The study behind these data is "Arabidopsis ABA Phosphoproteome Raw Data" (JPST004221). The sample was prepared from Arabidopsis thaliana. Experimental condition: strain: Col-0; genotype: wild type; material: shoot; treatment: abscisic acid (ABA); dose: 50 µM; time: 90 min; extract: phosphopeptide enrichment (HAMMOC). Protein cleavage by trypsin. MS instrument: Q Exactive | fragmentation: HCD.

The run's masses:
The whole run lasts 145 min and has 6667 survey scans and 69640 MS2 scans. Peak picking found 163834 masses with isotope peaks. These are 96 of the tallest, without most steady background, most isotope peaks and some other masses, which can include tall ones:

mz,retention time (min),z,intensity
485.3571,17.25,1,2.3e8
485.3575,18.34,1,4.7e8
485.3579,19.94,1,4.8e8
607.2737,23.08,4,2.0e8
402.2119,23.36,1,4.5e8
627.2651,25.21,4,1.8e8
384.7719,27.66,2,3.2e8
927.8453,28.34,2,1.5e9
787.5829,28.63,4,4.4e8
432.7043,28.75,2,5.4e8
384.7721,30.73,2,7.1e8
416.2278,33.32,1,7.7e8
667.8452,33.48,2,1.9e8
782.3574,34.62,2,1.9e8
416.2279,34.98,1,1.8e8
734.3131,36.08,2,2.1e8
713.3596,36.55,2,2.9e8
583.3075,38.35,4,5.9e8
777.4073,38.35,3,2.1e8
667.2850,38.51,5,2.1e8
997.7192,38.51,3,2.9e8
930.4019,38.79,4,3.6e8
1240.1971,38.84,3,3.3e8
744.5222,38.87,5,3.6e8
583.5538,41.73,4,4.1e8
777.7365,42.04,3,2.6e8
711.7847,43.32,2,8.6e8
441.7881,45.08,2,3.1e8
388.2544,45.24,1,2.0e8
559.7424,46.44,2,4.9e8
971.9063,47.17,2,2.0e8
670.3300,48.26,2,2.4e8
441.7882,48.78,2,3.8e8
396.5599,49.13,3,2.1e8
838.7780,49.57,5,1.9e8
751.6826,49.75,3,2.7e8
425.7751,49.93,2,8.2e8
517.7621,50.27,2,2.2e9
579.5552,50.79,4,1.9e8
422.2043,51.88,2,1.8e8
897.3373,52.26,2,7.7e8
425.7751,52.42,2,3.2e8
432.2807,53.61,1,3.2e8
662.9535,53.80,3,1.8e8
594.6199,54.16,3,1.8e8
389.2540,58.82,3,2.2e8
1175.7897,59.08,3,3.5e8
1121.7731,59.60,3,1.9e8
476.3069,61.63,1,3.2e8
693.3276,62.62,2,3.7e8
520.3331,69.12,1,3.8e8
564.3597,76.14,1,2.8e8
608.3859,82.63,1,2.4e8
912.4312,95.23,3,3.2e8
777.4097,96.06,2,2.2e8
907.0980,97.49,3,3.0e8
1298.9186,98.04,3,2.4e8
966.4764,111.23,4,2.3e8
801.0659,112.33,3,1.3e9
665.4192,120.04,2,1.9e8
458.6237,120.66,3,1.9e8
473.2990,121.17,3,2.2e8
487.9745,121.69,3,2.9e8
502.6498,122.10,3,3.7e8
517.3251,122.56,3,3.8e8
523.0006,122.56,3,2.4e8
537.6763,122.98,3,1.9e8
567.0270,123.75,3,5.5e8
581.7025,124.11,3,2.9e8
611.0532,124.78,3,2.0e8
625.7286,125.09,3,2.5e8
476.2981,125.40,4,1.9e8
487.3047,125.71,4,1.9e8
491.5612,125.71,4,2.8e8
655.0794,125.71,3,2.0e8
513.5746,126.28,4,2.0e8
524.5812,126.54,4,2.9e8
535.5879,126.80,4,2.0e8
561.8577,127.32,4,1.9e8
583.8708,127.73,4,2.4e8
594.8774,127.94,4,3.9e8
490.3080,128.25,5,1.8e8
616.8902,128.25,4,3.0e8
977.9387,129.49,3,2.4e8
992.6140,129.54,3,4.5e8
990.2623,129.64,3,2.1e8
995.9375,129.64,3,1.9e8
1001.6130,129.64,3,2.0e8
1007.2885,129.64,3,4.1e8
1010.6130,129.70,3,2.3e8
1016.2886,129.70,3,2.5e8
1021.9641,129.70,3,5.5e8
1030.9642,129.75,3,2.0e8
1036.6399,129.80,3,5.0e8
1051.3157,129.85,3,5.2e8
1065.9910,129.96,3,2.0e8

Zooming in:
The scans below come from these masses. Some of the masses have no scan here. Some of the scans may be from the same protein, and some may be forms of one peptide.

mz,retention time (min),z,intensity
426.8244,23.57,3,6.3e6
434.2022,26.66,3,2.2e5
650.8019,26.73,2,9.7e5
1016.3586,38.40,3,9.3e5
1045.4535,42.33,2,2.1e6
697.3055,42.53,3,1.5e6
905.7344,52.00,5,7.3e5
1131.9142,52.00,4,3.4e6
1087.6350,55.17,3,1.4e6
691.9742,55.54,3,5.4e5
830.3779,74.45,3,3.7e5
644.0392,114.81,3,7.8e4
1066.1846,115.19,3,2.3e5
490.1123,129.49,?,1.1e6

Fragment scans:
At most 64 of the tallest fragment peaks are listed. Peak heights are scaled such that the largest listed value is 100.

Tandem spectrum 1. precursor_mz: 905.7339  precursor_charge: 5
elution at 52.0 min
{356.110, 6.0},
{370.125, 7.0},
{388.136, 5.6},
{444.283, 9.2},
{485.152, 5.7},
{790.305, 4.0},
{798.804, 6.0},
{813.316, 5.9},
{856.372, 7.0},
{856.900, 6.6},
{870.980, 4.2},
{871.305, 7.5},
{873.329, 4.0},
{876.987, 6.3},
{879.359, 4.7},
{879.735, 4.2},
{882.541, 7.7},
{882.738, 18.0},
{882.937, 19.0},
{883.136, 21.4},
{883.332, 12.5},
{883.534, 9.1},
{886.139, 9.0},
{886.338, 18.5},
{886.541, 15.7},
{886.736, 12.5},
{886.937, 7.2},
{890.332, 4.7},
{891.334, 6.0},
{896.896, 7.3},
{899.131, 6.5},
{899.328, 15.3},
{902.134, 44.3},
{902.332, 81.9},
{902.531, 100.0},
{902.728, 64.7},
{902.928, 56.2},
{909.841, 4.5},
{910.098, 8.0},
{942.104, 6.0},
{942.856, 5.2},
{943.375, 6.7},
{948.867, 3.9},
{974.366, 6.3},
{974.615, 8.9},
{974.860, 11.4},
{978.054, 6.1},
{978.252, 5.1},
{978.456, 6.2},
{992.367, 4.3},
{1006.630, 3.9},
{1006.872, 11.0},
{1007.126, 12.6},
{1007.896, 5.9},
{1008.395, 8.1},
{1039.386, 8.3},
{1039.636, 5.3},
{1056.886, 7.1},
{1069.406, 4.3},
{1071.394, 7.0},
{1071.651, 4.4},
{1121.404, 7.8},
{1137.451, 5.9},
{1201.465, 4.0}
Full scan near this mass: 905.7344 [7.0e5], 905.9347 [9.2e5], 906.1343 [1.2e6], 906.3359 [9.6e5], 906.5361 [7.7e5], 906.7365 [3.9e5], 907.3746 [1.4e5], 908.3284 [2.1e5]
Putative IDs:
* QDEEEEEEEEKDYDVEEEEEEEEGHADS[Phospho]EEEDDKER - about even
From: hypothetical protein (AT9943_LOCUS22208, A0A7G2FGY0), if the peptide is right
Annotation:
* 798.804 = y13^2
* 992.367 = y16^2
* 1056.886 = y17^2
* 1121.404 = y18^2
* 876.987 = y21^3
* 899.328 = b14^2
* 948.867 = b15^2
* 943.375 = y16-H3PO4^2
* 1007.896 = y17-H3PO4^2
* 1201.465 = y20-H3PO4^2
* 356.110 = b3-NH3
* 485.152 = b4-NH3
* 871.305 = b7-H2O
* 890.332 = b14-H2O^2
* 1069.406 = b17-NH3^2
* 886.139 = precursor-H3PO4^5
* 902.134 = precursor-H2O^5
* 902.332 = precursor-NH3^5
* 370.125 = EEE-H2O internal
* 388.136 = EEE internal
* 886.338 = precursor-H3PO4^5+i
* 886.541 = precursor-H3PO4^5+2i
* 886.736 = precursor-H3PO4^5+3i
* 902.531 = precursor-NH3^5+i
* 902.728 = precursor-NH3^5+2i
* 902.928 = precursor-NH3^5+3i
* 1008.395 = y17-H3PO4^2+i

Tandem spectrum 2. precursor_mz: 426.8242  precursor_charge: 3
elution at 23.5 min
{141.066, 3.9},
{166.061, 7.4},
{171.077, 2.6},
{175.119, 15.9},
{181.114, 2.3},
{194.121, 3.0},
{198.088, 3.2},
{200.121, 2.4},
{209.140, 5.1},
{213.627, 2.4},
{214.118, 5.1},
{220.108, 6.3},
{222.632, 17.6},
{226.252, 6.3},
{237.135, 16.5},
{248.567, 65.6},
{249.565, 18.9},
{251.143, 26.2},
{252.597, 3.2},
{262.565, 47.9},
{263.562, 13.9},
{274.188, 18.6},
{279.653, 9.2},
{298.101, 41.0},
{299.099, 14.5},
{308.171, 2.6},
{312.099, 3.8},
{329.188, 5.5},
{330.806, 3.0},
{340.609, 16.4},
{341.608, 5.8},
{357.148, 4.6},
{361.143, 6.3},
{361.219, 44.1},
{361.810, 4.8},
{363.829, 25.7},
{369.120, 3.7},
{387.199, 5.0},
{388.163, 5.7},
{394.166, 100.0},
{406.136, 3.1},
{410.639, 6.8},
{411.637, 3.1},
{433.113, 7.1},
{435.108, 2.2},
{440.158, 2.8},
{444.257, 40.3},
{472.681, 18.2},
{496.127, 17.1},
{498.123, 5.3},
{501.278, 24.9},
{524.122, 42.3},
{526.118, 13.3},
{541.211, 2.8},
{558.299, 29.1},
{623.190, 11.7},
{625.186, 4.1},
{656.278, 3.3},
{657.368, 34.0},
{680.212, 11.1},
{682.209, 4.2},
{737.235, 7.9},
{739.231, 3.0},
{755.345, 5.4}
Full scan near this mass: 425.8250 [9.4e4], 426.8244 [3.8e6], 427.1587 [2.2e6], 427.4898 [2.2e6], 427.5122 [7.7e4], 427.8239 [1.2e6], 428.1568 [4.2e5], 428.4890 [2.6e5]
Putative IDs:
* T[Phospho]VY[Phospho]VGS[Phospho]REK - less likely
From: F-box/kelch-repeat protein At4g33900 (At4g33900, Q1PE27), if the peptide is right
Annotation:
* 656.278 = y5
* 755.345 = y6
* 524.122 = b3
* 623.190 = b4
* 680.212 = b5
* 501.278 = y4-H3PO4
* 251.143 = y4-H3PO4^2
* 558.299 = y5-H3PO4
* 279.653 = y5-H3PO4^2
* 657.368 = y6-H3PO4
* 329.188 = y6-H3PO4^2
* 496.127 = a3
* 394.166 = precursor-H3PO4^3

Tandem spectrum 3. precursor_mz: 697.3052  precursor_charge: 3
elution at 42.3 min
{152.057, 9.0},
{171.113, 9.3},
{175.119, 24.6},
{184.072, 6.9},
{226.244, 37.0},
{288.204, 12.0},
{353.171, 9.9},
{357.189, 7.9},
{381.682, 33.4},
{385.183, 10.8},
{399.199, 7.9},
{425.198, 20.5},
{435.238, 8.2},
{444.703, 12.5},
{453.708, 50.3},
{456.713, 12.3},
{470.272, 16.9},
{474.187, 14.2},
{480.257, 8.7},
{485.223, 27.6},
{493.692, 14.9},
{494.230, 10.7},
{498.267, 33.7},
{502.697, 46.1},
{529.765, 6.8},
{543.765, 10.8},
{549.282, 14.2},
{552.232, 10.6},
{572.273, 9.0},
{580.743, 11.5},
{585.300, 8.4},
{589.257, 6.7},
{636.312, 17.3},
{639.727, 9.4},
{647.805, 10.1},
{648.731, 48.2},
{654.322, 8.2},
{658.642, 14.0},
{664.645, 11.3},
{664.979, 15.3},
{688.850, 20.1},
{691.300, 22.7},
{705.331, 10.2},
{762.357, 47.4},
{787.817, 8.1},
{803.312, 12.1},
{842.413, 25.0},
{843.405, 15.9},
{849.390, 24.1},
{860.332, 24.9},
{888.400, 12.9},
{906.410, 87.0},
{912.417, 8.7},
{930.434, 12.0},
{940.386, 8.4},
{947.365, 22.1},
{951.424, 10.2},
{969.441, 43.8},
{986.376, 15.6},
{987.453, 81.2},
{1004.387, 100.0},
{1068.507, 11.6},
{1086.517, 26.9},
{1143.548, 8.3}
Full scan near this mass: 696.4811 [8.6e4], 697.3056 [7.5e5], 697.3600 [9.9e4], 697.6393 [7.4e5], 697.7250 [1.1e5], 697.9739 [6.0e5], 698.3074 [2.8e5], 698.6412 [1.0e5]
Putative IDs:
* LGGGGGVSSGGGSGVGSGS[Phospho]SNM[Oxidation]LR - highly likely
From: Protein transport protein Sec61 subunit beta (AXX17_At5g59900, A0A178UKY9)
Annotation:
* 175.119 = y1
* 288.204 = y2
* 435.238 = y3
* 549.282 = y4
* 636.312 = y5
* 803.312 = y6
* 860.332 = y7
* 947.365 = y8
* 474.187 = y8^2
* 1004.387 = y9
* 502.697 = y9^2
* 552.232 = y10^2
* 580.743 = y11^2
* 171.113 = b2
* 399.199 = b6
* 498.267 = b7
* 585.300 = b8
* 930.434 = b13
* 987.453 = b14
* 1086.517 = b15
* 1143.548 = b16
* 705.331 = y6-H3PO4
* 353.171 = y6-H3PO4^2
* 762.357 = y7-H3PO4
* 381.682 = y7-H3PO4^2
* 849.390 = y8-H3PO4
* 425.198 = y8-H3PO4^2
* 906.410 = y9-H3PO4
* 940.386 = y9-CH4SO
* 986.376 = y9-H2O
* 453.708 = y9-H3PO4^2
* 493.692 = y9-H2O^2
* 787.817 = y17-H2O^2
* 480.257 = b7-H2O
* 654.322 = b9-H2O
* 912.417 = b13-H2O
* 969.441 = b14-H2O
* 1068.507 = b15-H2O
* 470.272 = a7
* 664.645 = precursor-H3PO4^3
* 691.300 = precursor-H2O^3
* 664.979 = precursor-H3PO4^3+i

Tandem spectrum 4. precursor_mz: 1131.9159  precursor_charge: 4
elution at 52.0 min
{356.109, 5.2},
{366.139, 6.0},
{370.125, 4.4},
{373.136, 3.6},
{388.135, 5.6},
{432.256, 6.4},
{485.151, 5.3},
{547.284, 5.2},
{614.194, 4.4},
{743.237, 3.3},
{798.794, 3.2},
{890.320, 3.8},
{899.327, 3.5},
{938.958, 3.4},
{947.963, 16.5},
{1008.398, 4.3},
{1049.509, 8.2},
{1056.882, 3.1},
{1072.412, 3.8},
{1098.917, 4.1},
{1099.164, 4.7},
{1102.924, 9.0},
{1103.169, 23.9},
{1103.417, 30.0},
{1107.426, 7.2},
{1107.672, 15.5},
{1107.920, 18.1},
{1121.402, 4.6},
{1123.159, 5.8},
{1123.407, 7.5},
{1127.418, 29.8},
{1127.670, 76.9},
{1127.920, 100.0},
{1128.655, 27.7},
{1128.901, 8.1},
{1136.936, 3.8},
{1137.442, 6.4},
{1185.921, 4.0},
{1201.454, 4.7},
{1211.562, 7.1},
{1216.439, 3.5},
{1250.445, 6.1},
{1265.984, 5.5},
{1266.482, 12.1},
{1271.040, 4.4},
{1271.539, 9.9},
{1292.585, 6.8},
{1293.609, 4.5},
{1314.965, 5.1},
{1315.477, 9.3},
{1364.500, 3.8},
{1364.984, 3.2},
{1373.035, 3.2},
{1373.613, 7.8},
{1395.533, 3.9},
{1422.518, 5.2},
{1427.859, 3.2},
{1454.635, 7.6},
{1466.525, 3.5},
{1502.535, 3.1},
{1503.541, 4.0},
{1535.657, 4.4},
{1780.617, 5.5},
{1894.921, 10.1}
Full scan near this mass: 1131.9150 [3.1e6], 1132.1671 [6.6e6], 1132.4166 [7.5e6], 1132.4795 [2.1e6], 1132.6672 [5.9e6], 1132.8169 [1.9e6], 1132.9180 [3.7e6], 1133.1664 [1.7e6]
Putative IDs:
* QDEEEEEEEEKDYDVEEEEEEEEGHADS[Phospho]EEEDDKER - highly likely
From: hypothetical protein (AT9943_LOCUS22208, A0A7G2FGY0)
Annotation:
* 432.256 = y3
* 547.284 = y4
* 1216.439 = y9
* 798.794 = y13^2
* 1056.882 = y17^2
* 1121.402 = y18^2
* 1185.921 = y19^2
* 1250.445 = y20^2
* 1314.965 = y21^2
* 1364.500 = y22^2
* 1503.541 = y24^2
* 1427.859 = y34^3
* 373.136 = b3
* 899.327 = b14^2
* 1072.412 = y18-H3PO4^2
* 1136.936 = y19-H3PO4^2
* 1201.454 = y20-H3PO4^2
* 1265.984 = y21-H3PO4^2
* 1373.035 = y23-H3PO4^2
* 356.109 = b3-NH3
* 485.151 = b4-NH3
* 614.194 = b5-NH3
* 743.237 = b6-NH3
* 1502.535 = b12-NH3
* 1780.617 = b14-NH3
* 890.320 = b14-H2O^2
* 1107.426 = precursor-H3PO4^4
* 1127.418 = precursor-H2O^4
* 370.125 = EEE-H2O internal
* 388.135 = EEE internal
* 1107.672 = precursor-H3PO4^4+i
* 1107.920 = precursor-H3PO4^4+2i
* 1127.670 = precursor-H2O^4+i
* 1127.920 = precursor-H2O^4+2i
* 1137.442 = y19-H3PO4^2+i
* 1266.482 = y21-H3PO4^2+i
* 1315.477 = y21^2+i

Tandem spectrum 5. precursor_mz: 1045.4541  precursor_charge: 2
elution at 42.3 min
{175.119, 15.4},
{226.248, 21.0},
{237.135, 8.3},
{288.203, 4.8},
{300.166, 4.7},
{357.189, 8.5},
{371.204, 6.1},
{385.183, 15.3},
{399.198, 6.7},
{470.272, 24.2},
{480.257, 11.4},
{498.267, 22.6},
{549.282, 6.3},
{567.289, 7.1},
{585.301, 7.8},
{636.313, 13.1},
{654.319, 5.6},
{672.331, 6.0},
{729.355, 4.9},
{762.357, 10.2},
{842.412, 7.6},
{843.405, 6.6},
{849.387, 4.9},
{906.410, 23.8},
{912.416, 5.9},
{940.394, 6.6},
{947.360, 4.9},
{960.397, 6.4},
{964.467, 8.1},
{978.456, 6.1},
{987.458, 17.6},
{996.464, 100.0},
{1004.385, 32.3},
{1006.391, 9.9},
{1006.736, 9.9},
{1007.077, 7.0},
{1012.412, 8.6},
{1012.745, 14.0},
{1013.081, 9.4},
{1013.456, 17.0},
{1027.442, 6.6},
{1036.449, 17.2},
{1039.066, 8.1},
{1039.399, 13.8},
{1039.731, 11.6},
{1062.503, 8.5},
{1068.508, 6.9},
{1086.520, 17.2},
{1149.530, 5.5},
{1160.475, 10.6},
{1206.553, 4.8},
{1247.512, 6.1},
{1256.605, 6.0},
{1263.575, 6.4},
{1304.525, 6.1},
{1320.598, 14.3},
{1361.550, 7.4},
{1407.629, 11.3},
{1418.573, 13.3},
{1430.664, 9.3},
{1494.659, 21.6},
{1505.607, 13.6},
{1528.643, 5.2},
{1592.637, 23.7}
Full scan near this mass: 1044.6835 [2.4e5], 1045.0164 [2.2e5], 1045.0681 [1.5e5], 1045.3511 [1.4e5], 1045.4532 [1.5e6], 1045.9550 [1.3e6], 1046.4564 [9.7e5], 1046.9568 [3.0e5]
Same neutral mass as scan 3, at another charge and at about the same time. The peaks in common include scan 3's b14, b15, y1, y2, y4, y5, y8 and y9.
Putative IDs:
* LGGGGGVSSGGGSGVGSGS[Phospho]SNM[Oxidation]LR - highly likely
* LGGGGGVSSGGGSGVGSGSS[Phospho]NM[Oxidation]LR - less likely
From: Protein transport protein Sec61 subunit beta (AXX17_At5g59900, A0A178UKY9)
Annotation (best match):
* 175.119 = y1
* 288.203 = y2
* 549.282 = y4
* 636.313 = y5
* 947.360 = y8
* 1004.385 = y9
* 1160.475 = y11
* 1247.512 = y12
* 1304.525 = y13
* 1361.550 = y14
* 1418.573 = y15
* 1505.607 = y16
* 1592.637 = y17
* 960.397 = y22^2
* 399.198 = b6
* 498.267 = b7
* 585.301 = b8
* 672.331 = b9
* 729.355 = b10
* 987.458 = b14
* 1086.520 = b15
* 762.357 = y7-H3PO4
* 849.387 = y8-H3PO4
* 906.410 = y9-H3PO4
* 940.394 = y9-CH4SO
* 1062.503 = y11-H3PO4
* 1149.530 = y12-H3PO4
* 1206.553 = y13-H3PO4
* 1263.575 = y14-H3PO4
* 1320.598 = y15-H3PO4
* 1407.629 = y16-H3PO4
* 1494.659 = y17-H3PO4
* 1528.643 = y17-CH4SO
* 480.257 = b7-H2O
* 567.289 = b8-H2O
* 654.319 = b9-H2O
* 912.416 = b13-H2O
* 1068.508 = b15-H2O
* 371.204 = a6
* 470.272 = a7
* 996.464 = precursor-H3PO4^2
* 1013.456 = precursor-CH4SO^2
* 1036.449 = precursor-H2O^2

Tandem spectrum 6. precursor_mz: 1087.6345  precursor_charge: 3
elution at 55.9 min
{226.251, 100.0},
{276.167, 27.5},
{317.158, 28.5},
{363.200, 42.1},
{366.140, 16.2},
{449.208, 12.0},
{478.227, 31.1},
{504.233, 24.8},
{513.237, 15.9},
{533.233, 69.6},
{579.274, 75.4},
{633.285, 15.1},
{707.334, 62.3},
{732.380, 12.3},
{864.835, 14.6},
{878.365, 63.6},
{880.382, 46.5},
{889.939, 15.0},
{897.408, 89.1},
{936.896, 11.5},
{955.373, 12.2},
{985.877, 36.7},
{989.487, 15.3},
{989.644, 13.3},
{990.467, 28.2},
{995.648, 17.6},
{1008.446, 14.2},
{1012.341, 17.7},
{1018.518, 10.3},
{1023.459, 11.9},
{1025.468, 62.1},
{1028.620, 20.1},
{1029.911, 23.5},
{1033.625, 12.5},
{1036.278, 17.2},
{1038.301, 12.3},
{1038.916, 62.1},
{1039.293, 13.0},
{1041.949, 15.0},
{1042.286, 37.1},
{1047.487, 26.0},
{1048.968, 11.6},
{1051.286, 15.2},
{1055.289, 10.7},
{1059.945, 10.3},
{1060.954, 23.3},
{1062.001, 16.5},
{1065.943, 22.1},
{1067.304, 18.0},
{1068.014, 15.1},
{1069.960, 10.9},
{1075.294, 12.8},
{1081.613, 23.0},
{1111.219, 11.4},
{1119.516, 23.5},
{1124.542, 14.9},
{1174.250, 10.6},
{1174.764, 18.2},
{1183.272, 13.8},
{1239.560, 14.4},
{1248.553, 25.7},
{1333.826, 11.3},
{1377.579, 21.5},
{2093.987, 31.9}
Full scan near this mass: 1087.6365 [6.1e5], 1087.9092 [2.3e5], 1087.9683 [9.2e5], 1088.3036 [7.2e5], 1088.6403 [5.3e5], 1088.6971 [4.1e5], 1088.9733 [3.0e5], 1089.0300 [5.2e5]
Putative IDs: not identified

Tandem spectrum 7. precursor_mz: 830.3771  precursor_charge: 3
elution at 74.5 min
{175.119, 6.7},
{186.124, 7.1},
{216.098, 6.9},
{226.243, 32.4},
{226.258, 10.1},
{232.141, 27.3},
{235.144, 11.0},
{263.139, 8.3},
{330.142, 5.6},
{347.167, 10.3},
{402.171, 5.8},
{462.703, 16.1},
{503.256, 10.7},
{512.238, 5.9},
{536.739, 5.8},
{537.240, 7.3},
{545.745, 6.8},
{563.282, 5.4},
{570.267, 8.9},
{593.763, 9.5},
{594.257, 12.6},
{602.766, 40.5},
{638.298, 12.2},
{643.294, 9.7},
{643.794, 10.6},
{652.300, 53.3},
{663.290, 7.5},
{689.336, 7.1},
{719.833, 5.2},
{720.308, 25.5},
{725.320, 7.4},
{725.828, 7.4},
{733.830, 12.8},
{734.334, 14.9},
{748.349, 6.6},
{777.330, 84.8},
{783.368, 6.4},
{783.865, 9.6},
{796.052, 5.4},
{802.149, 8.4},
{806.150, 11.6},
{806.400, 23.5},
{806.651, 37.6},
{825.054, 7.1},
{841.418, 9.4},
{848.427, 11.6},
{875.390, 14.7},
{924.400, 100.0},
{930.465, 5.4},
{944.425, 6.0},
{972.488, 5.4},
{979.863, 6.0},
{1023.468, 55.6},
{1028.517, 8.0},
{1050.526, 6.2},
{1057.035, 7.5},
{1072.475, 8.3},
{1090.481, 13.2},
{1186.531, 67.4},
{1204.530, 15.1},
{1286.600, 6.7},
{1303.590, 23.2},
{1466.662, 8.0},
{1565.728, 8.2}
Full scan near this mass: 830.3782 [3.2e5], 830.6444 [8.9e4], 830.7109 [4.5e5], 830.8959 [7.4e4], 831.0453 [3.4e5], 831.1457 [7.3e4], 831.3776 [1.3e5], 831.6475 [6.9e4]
Putative IDs:
* SYHSITADSQNVYVFGGC[Carbamidomethyl]GVDGR - almost certain
From: thiohydroximate-O-sulfate sulfate/sulfur-lyase (nitrile-forming) (AT9943_LOCUS10409, A0A7G2EIY8)
Annotation:
* 175.119 = y1
* 232.141 = y2
* 347.167 = y3
* 503.256 = y5
* 663.290 = y6
* 720.308 = y7
* 777.330 = y8
* 924.400 = y9
* 462.703 = y9^2
* 1023.468 = y10
* 512.238 = y10^2
* 1186.531 = y11
* 875.390 = b8
* 1090.481 = b10
* 545.745 = b10^2
* 1204.530 = b11
* 602.766 = b11^2
* 1303.590 = b12
* 652.300 = b12^2
* 1466.662 = b13
* 733.830 = b13^2
* 1565.728 = b14
* 783.368 = b14^2
* 330.142 = y3-NH3
* 570.267 = b5-H2O
* 1072.475 = b10-H2O
* 536.739 = b10-H2O^2
* 594.257 = b11-NH3^2
* 725.320 = b13-NH3^2
* 216.098 = SQ internal
* 235.144 = VY-CO internal
* 263.139 = VY internal
* 537.240 = b10-H2O^2+i
* 725.828 = b13-NH3^2+i
* 734.334 = b13^2+i
* 783.865 = b14^2+i

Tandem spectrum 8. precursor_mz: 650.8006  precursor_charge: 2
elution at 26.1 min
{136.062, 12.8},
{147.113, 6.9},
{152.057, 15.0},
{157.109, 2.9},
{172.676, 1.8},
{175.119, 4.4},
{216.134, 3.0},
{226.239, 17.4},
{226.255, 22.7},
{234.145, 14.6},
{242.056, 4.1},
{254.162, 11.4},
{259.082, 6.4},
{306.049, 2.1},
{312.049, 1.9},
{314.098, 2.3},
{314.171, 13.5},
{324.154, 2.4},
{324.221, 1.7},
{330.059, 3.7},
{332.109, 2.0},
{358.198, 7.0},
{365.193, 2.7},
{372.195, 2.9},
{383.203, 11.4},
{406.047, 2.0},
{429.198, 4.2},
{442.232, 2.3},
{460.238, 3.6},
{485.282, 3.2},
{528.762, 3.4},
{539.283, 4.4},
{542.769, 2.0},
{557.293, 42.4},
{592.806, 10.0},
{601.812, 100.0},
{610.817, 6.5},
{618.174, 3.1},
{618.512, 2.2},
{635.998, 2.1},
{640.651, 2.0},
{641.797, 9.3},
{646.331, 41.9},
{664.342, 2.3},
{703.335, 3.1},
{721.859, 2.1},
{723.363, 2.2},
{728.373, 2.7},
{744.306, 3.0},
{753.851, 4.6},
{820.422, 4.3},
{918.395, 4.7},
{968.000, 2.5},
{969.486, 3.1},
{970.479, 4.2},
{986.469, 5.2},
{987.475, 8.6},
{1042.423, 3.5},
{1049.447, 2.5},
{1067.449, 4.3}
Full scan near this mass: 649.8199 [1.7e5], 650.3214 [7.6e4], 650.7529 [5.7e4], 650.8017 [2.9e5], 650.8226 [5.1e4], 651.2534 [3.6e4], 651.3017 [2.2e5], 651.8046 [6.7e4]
Putative IDs:
* RPEPPS[Phospho]PPESK - almost certain
From: Ubiquitin-like domain-containing protein (C24_LOCUS23158, A0A5S9Y728)
Annotation:
* 147.113 = y1
* 234.145 = y2
* 460.238 = y4
* 557.293 = y5
* 918.395 = y8
* 254.162 = b2
* 383.203 = b3
* 744.306 = b6
* 1067.449 = b9
* 216.134 = y2-H2O
* 442.232 = y4-H2O
* 539.283 = y5-H2O
* 723.363 = y7-H3PO4
* 820.422 = y8-H3PO4
* 365.193 = b3-H2O
* 646.331 = b6-H3PO4
* 372.195 = b7-H3PO4^2
* 969.486 = b9-H3PO4
* 1049.447 = b9-H2O
* 528.762 = b10-H3PO4^2
* 601.812 = precursor-H3PO4^2
* 641.797 = precursor-H2O^2
* 324.154 = PEP internal

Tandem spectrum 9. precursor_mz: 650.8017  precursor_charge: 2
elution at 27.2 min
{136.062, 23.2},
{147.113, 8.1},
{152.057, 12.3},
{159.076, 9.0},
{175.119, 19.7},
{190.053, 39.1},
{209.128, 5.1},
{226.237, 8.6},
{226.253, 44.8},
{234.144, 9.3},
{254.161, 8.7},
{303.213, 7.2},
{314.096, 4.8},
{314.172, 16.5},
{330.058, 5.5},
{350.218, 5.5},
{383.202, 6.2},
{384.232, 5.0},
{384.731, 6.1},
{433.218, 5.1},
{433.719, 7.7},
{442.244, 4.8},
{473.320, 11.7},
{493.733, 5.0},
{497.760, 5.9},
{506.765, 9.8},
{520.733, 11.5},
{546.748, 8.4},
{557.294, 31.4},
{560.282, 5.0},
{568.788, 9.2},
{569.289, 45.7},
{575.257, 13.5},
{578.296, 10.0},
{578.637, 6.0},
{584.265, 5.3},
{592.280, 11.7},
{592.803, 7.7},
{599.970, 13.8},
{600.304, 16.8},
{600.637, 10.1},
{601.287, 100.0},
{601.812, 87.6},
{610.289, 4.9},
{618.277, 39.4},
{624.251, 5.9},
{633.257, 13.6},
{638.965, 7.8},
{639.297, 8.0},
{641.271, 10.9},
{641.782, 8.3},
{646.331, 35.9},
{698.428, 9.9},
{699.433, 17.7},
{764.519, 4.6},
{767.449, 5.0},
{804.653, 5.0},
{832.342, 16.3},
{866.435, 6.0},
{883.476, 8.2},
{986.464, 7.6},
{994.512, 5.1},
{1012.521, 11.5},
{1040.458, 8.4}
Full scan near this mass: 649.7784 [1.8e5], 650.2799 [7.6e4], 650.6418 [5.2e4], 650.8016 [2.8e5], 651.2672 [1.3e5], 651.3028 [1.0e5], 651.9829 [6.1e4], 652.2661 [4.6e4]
Same precursor as scan 8. Shared peaks include scan 8's b2, b3, y1, y2 and y5.
Putative IDs:
* RPEPPS[Phospho]PPESK - almost certain
From: Ubiquitin-like domain-containing protein (C24_LOCUS23158, A0A5S9Y728)
Annotation:
* 147.113 = y1
* 234.144 = y2
* 557.294 = y5
* 254.161 = b2
* 383.202 = b3
* 560.282 = b5-NH3
* 646.331 = b6-H3PO4
* 601.812 = precursor-H3PO4^2

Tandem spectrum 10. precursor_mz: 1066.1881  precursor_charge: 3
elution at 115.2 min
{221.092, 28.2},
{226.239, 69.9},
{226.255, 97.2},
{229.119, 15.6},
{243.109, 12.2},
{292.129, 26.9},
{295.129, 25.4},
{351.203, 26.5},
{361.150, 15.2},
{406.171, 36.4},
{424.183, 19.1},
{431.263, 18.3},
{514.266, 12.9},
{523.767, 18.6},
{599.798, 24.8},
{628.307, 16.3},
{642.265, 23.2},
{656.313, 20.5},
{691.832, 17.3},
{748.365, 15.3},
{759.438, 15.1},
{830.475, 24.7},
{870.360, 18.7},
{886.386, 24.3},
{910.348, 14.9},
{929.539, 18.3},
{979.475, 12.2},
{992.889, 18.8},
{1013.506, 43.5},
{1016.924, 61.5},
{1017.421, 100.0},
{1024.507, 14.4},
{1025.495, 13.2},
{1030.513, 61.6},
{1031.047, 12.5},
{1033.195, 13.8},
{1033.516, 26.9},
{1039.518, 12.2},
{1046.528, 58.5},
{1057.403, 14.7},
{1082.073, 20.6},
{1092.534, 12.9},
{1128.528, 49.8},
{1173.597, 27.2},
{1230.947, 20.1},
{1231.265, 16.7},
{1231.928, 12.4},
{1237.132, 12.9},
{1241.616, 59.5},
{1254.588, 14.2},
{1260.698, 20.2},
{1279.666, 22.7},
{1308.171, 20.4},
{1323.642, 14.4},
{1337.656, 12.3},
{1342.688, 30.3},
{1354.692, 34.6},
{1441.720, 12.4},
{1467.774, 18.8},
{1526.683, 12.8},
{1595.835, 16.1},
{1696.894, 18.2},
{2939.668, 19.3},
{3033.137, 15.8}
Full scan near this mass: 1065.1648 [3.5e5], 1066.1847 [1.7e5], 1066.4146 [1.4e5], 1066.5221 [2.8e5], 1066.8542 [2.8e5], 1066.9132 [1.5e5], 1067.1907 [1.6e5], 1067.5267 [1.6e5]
Putative IDs:
* DGNHAFPFPASIGALSEGS[Phospho]PSFVATQVGNLK isolated at M+1 - more likely than not
* DGNHAFPFPASIGALS[Phospho]EGSPSFVATQVGNLK isolated at M+1 - less likely
From: hypothetical protein (AT9943_LOCUS22208, A0A7G2FGY0)
Annotation (best match):
* 431.263 = y4
* 759.438 = y7
* 830.475 = y8
* 929.539 = y9
* 1260.698 = y12
* 642.265 = b6
* 886.386 = b8
* 1254.588 = b12
* 656.313 = b13^2
* 691.832 = b14^2
* 748.365 = b15^2
* 1033.195 = precursor-H3PO4^3

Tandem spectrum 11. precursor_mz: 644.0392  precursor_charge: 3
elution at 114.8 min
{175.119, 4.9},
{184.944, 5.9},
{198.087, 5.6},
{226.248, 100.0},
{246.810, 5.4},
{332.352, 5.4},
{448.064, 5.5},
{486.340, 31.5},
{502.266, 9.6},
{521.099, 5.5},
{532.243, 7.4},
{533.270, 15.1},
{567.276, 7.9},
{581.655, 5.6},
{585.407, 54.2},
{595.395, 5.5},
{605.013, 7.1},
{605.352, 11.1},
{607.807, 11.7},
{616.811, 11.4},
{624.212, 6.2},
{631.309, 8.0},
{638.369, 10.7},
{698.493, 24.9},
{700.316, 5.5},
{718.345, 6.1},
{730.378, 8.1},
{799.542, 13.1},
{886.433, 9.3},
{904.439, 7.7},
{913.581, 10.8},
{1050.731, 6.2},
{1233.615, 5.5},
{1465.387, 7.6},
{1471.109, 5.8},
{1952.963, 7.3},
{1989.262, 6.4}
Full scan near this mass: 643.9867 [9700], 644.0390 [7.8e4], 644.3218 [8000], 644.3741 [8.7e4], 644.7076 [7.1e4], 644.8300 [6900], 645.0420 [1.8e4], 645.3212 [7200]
Putative IDs:
* VPASEFVSSINTIVVVIR - almost certain
From: Probable pectinesterase/pectinesterase inhibitor 44 (PME44, Q9SMY7)
Annotation:
* 175.119 = y1
* 486.340 = y4
* 585.407 = y5
* 698.493 = y6
* 799.542 = y7
* 913.581 = y8
* 631.309 = b6
* 730.378 = b7
* 904.439 = b9
* 886.433 = b9-H2O
* 638.369 = precursor-NH3^3
* 532.243 = PASEF internal

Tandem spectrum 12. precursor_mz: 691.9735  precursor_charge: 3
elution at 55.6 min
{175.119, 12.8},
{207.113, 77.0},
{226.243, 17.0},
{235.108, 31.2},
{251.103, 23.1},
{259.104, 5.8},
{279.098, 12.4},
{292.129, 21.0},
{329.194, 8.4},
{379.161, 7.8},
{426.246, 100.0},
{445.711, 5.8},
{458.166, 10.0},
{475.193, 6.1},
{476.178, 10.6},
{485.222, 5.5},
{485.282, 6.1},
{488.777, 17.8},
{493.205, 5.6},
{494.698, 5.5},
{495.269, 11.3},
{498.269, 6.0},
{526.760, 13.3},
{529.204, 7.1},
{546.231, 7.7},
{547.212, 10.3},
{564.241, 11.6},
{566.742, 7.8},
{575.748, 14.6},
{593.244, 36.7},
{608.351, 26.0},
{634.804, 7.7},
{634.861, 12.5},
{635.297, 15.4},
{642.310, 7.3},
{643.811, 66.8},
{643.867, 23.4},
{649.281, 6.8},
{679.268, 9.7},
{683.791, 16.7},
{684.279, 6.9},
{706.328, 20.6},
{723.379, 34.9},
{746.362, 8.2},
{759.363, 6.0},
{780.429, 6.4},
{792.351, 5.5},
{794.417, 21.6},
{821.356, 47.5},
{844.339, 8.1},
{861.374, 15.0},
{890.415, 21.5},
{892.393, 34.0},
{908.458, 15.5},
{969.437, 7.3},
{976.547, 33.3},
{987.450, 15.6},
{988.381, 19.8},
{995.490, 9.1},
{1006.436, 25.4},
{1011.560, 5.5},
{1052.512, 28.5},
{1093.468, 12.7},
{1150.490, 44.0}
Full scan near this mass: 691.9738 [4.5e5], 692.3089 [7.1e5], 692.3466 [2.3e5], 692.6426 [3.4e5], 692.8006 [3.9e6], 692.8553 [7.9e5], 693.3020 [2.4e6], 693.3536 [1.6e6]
Putative IDs:
* LGGGGGVSSGGGSGVGSGSS[Phospho]NMLR - less likely
* LGGGGGVSSGGGSGVGSGS[Phospho]SNMLR - less likely
From: Protein transport protein Sec61 subunit beta (AXX17_At5g59900, A0A178UKY9), if the peptide is right
Annotation (best match):
* 175.119 = y1
* 844.339 = y7
* 988.381 = y9
* 494.698 = y9^2
* 498.269 = b7
* 987.450 = b14
* 746.362 = y7-H3PO4
* 890.415 = y9-H3PO4
* 445.711 = y9-H3PO4^2
* 969.437 = b14-H2O

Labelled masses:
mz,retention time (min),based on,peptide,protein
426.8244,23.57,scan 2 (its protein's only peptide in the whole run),T[Phospho]VY[Phospho]VGS[Phospho]REK (only a guess),"At4g33900, if the peptide is right (rests on one peptide)"
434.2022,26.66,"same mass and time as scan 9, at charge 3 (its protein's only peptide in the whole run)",RPEPPS[Phospho]PPESK,Ubiquitin-like domain-containing protein (A0A5S9Y728) (rests on one peptide)
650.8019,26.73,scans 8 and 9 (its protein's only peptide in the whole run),RPEPPS[Phospho]PPESK,Ubiquitin-like domain-containing protein (A0A5S9Y728) (rests on one peptide)
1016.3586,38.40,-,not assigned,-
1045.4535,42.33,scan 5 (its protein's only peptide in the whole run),LGGGGGVSSGGGSGVGSGS[Phospho]SNM[Oxidation]LR (site uncertain),Protein transport protein Sec61 subunit beta (A0A178UKY9) (rests on one peptide)
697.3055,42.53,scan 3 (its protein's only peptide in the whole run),LGGGGGVSSGGGSGVGSGS[Phospho]SNM[Oxidation]LR,Protein transport protein Sec61 subunit beta (A0A178UKY9) (rests on one peptide)
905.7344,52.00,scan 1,QDEEEEEEEEKDYDVEEEEEEEEGHADS[Phospho]EEEDDKER (uncertain),"hypothetical protein (A0A7G2FGY0), if the peptide is right"
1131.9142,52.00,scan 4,QDEEEEEEEEKDYDVEEEEEEEEGHADS[Phospho]EEEDDKER,hypothetical protein (A0A7G2FGY0)
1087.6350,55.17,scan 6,not assigned,-
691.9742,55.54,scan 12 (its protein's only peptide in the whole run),LGGGGGVSSGGGSGVGSGSS[Phospho]NMLR (only a guess),"Protein transport protein Sec61 subunit beta (A0A178UKY9), if the peptide is right (rests on one peptide)"
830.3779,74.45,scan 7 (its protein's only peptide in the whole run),SYHSITADSQNVYVFGGC[Carbamidomethyl]GVDGR,thiohydroximate-O-sulfate sulfate/sulfur-lyase (nitrile-forming) (A0A7G2EIY8) (rests on one peptide)
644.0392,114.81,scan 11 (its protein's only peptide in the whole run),VPASEFVSSINTIVVVIR,PME44 (rests on one peptide)
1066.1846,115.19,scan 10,DGNHAFPFPASIGALSEGS[Phospho]PSFVATQVGNLK isolated at M+1 (site uncertain),hypothetical protein (A0A7G2FGY0)
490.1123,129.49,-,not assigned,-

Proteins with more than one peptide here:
- Scans 4 and 10: 2 peptides of hypothetical protein (AT9943_LOCUS22208, A0A7G2FGY0). These scans cover residues 131-166 and 538-568 of its 1533 residues. Scan 1 may belong here too.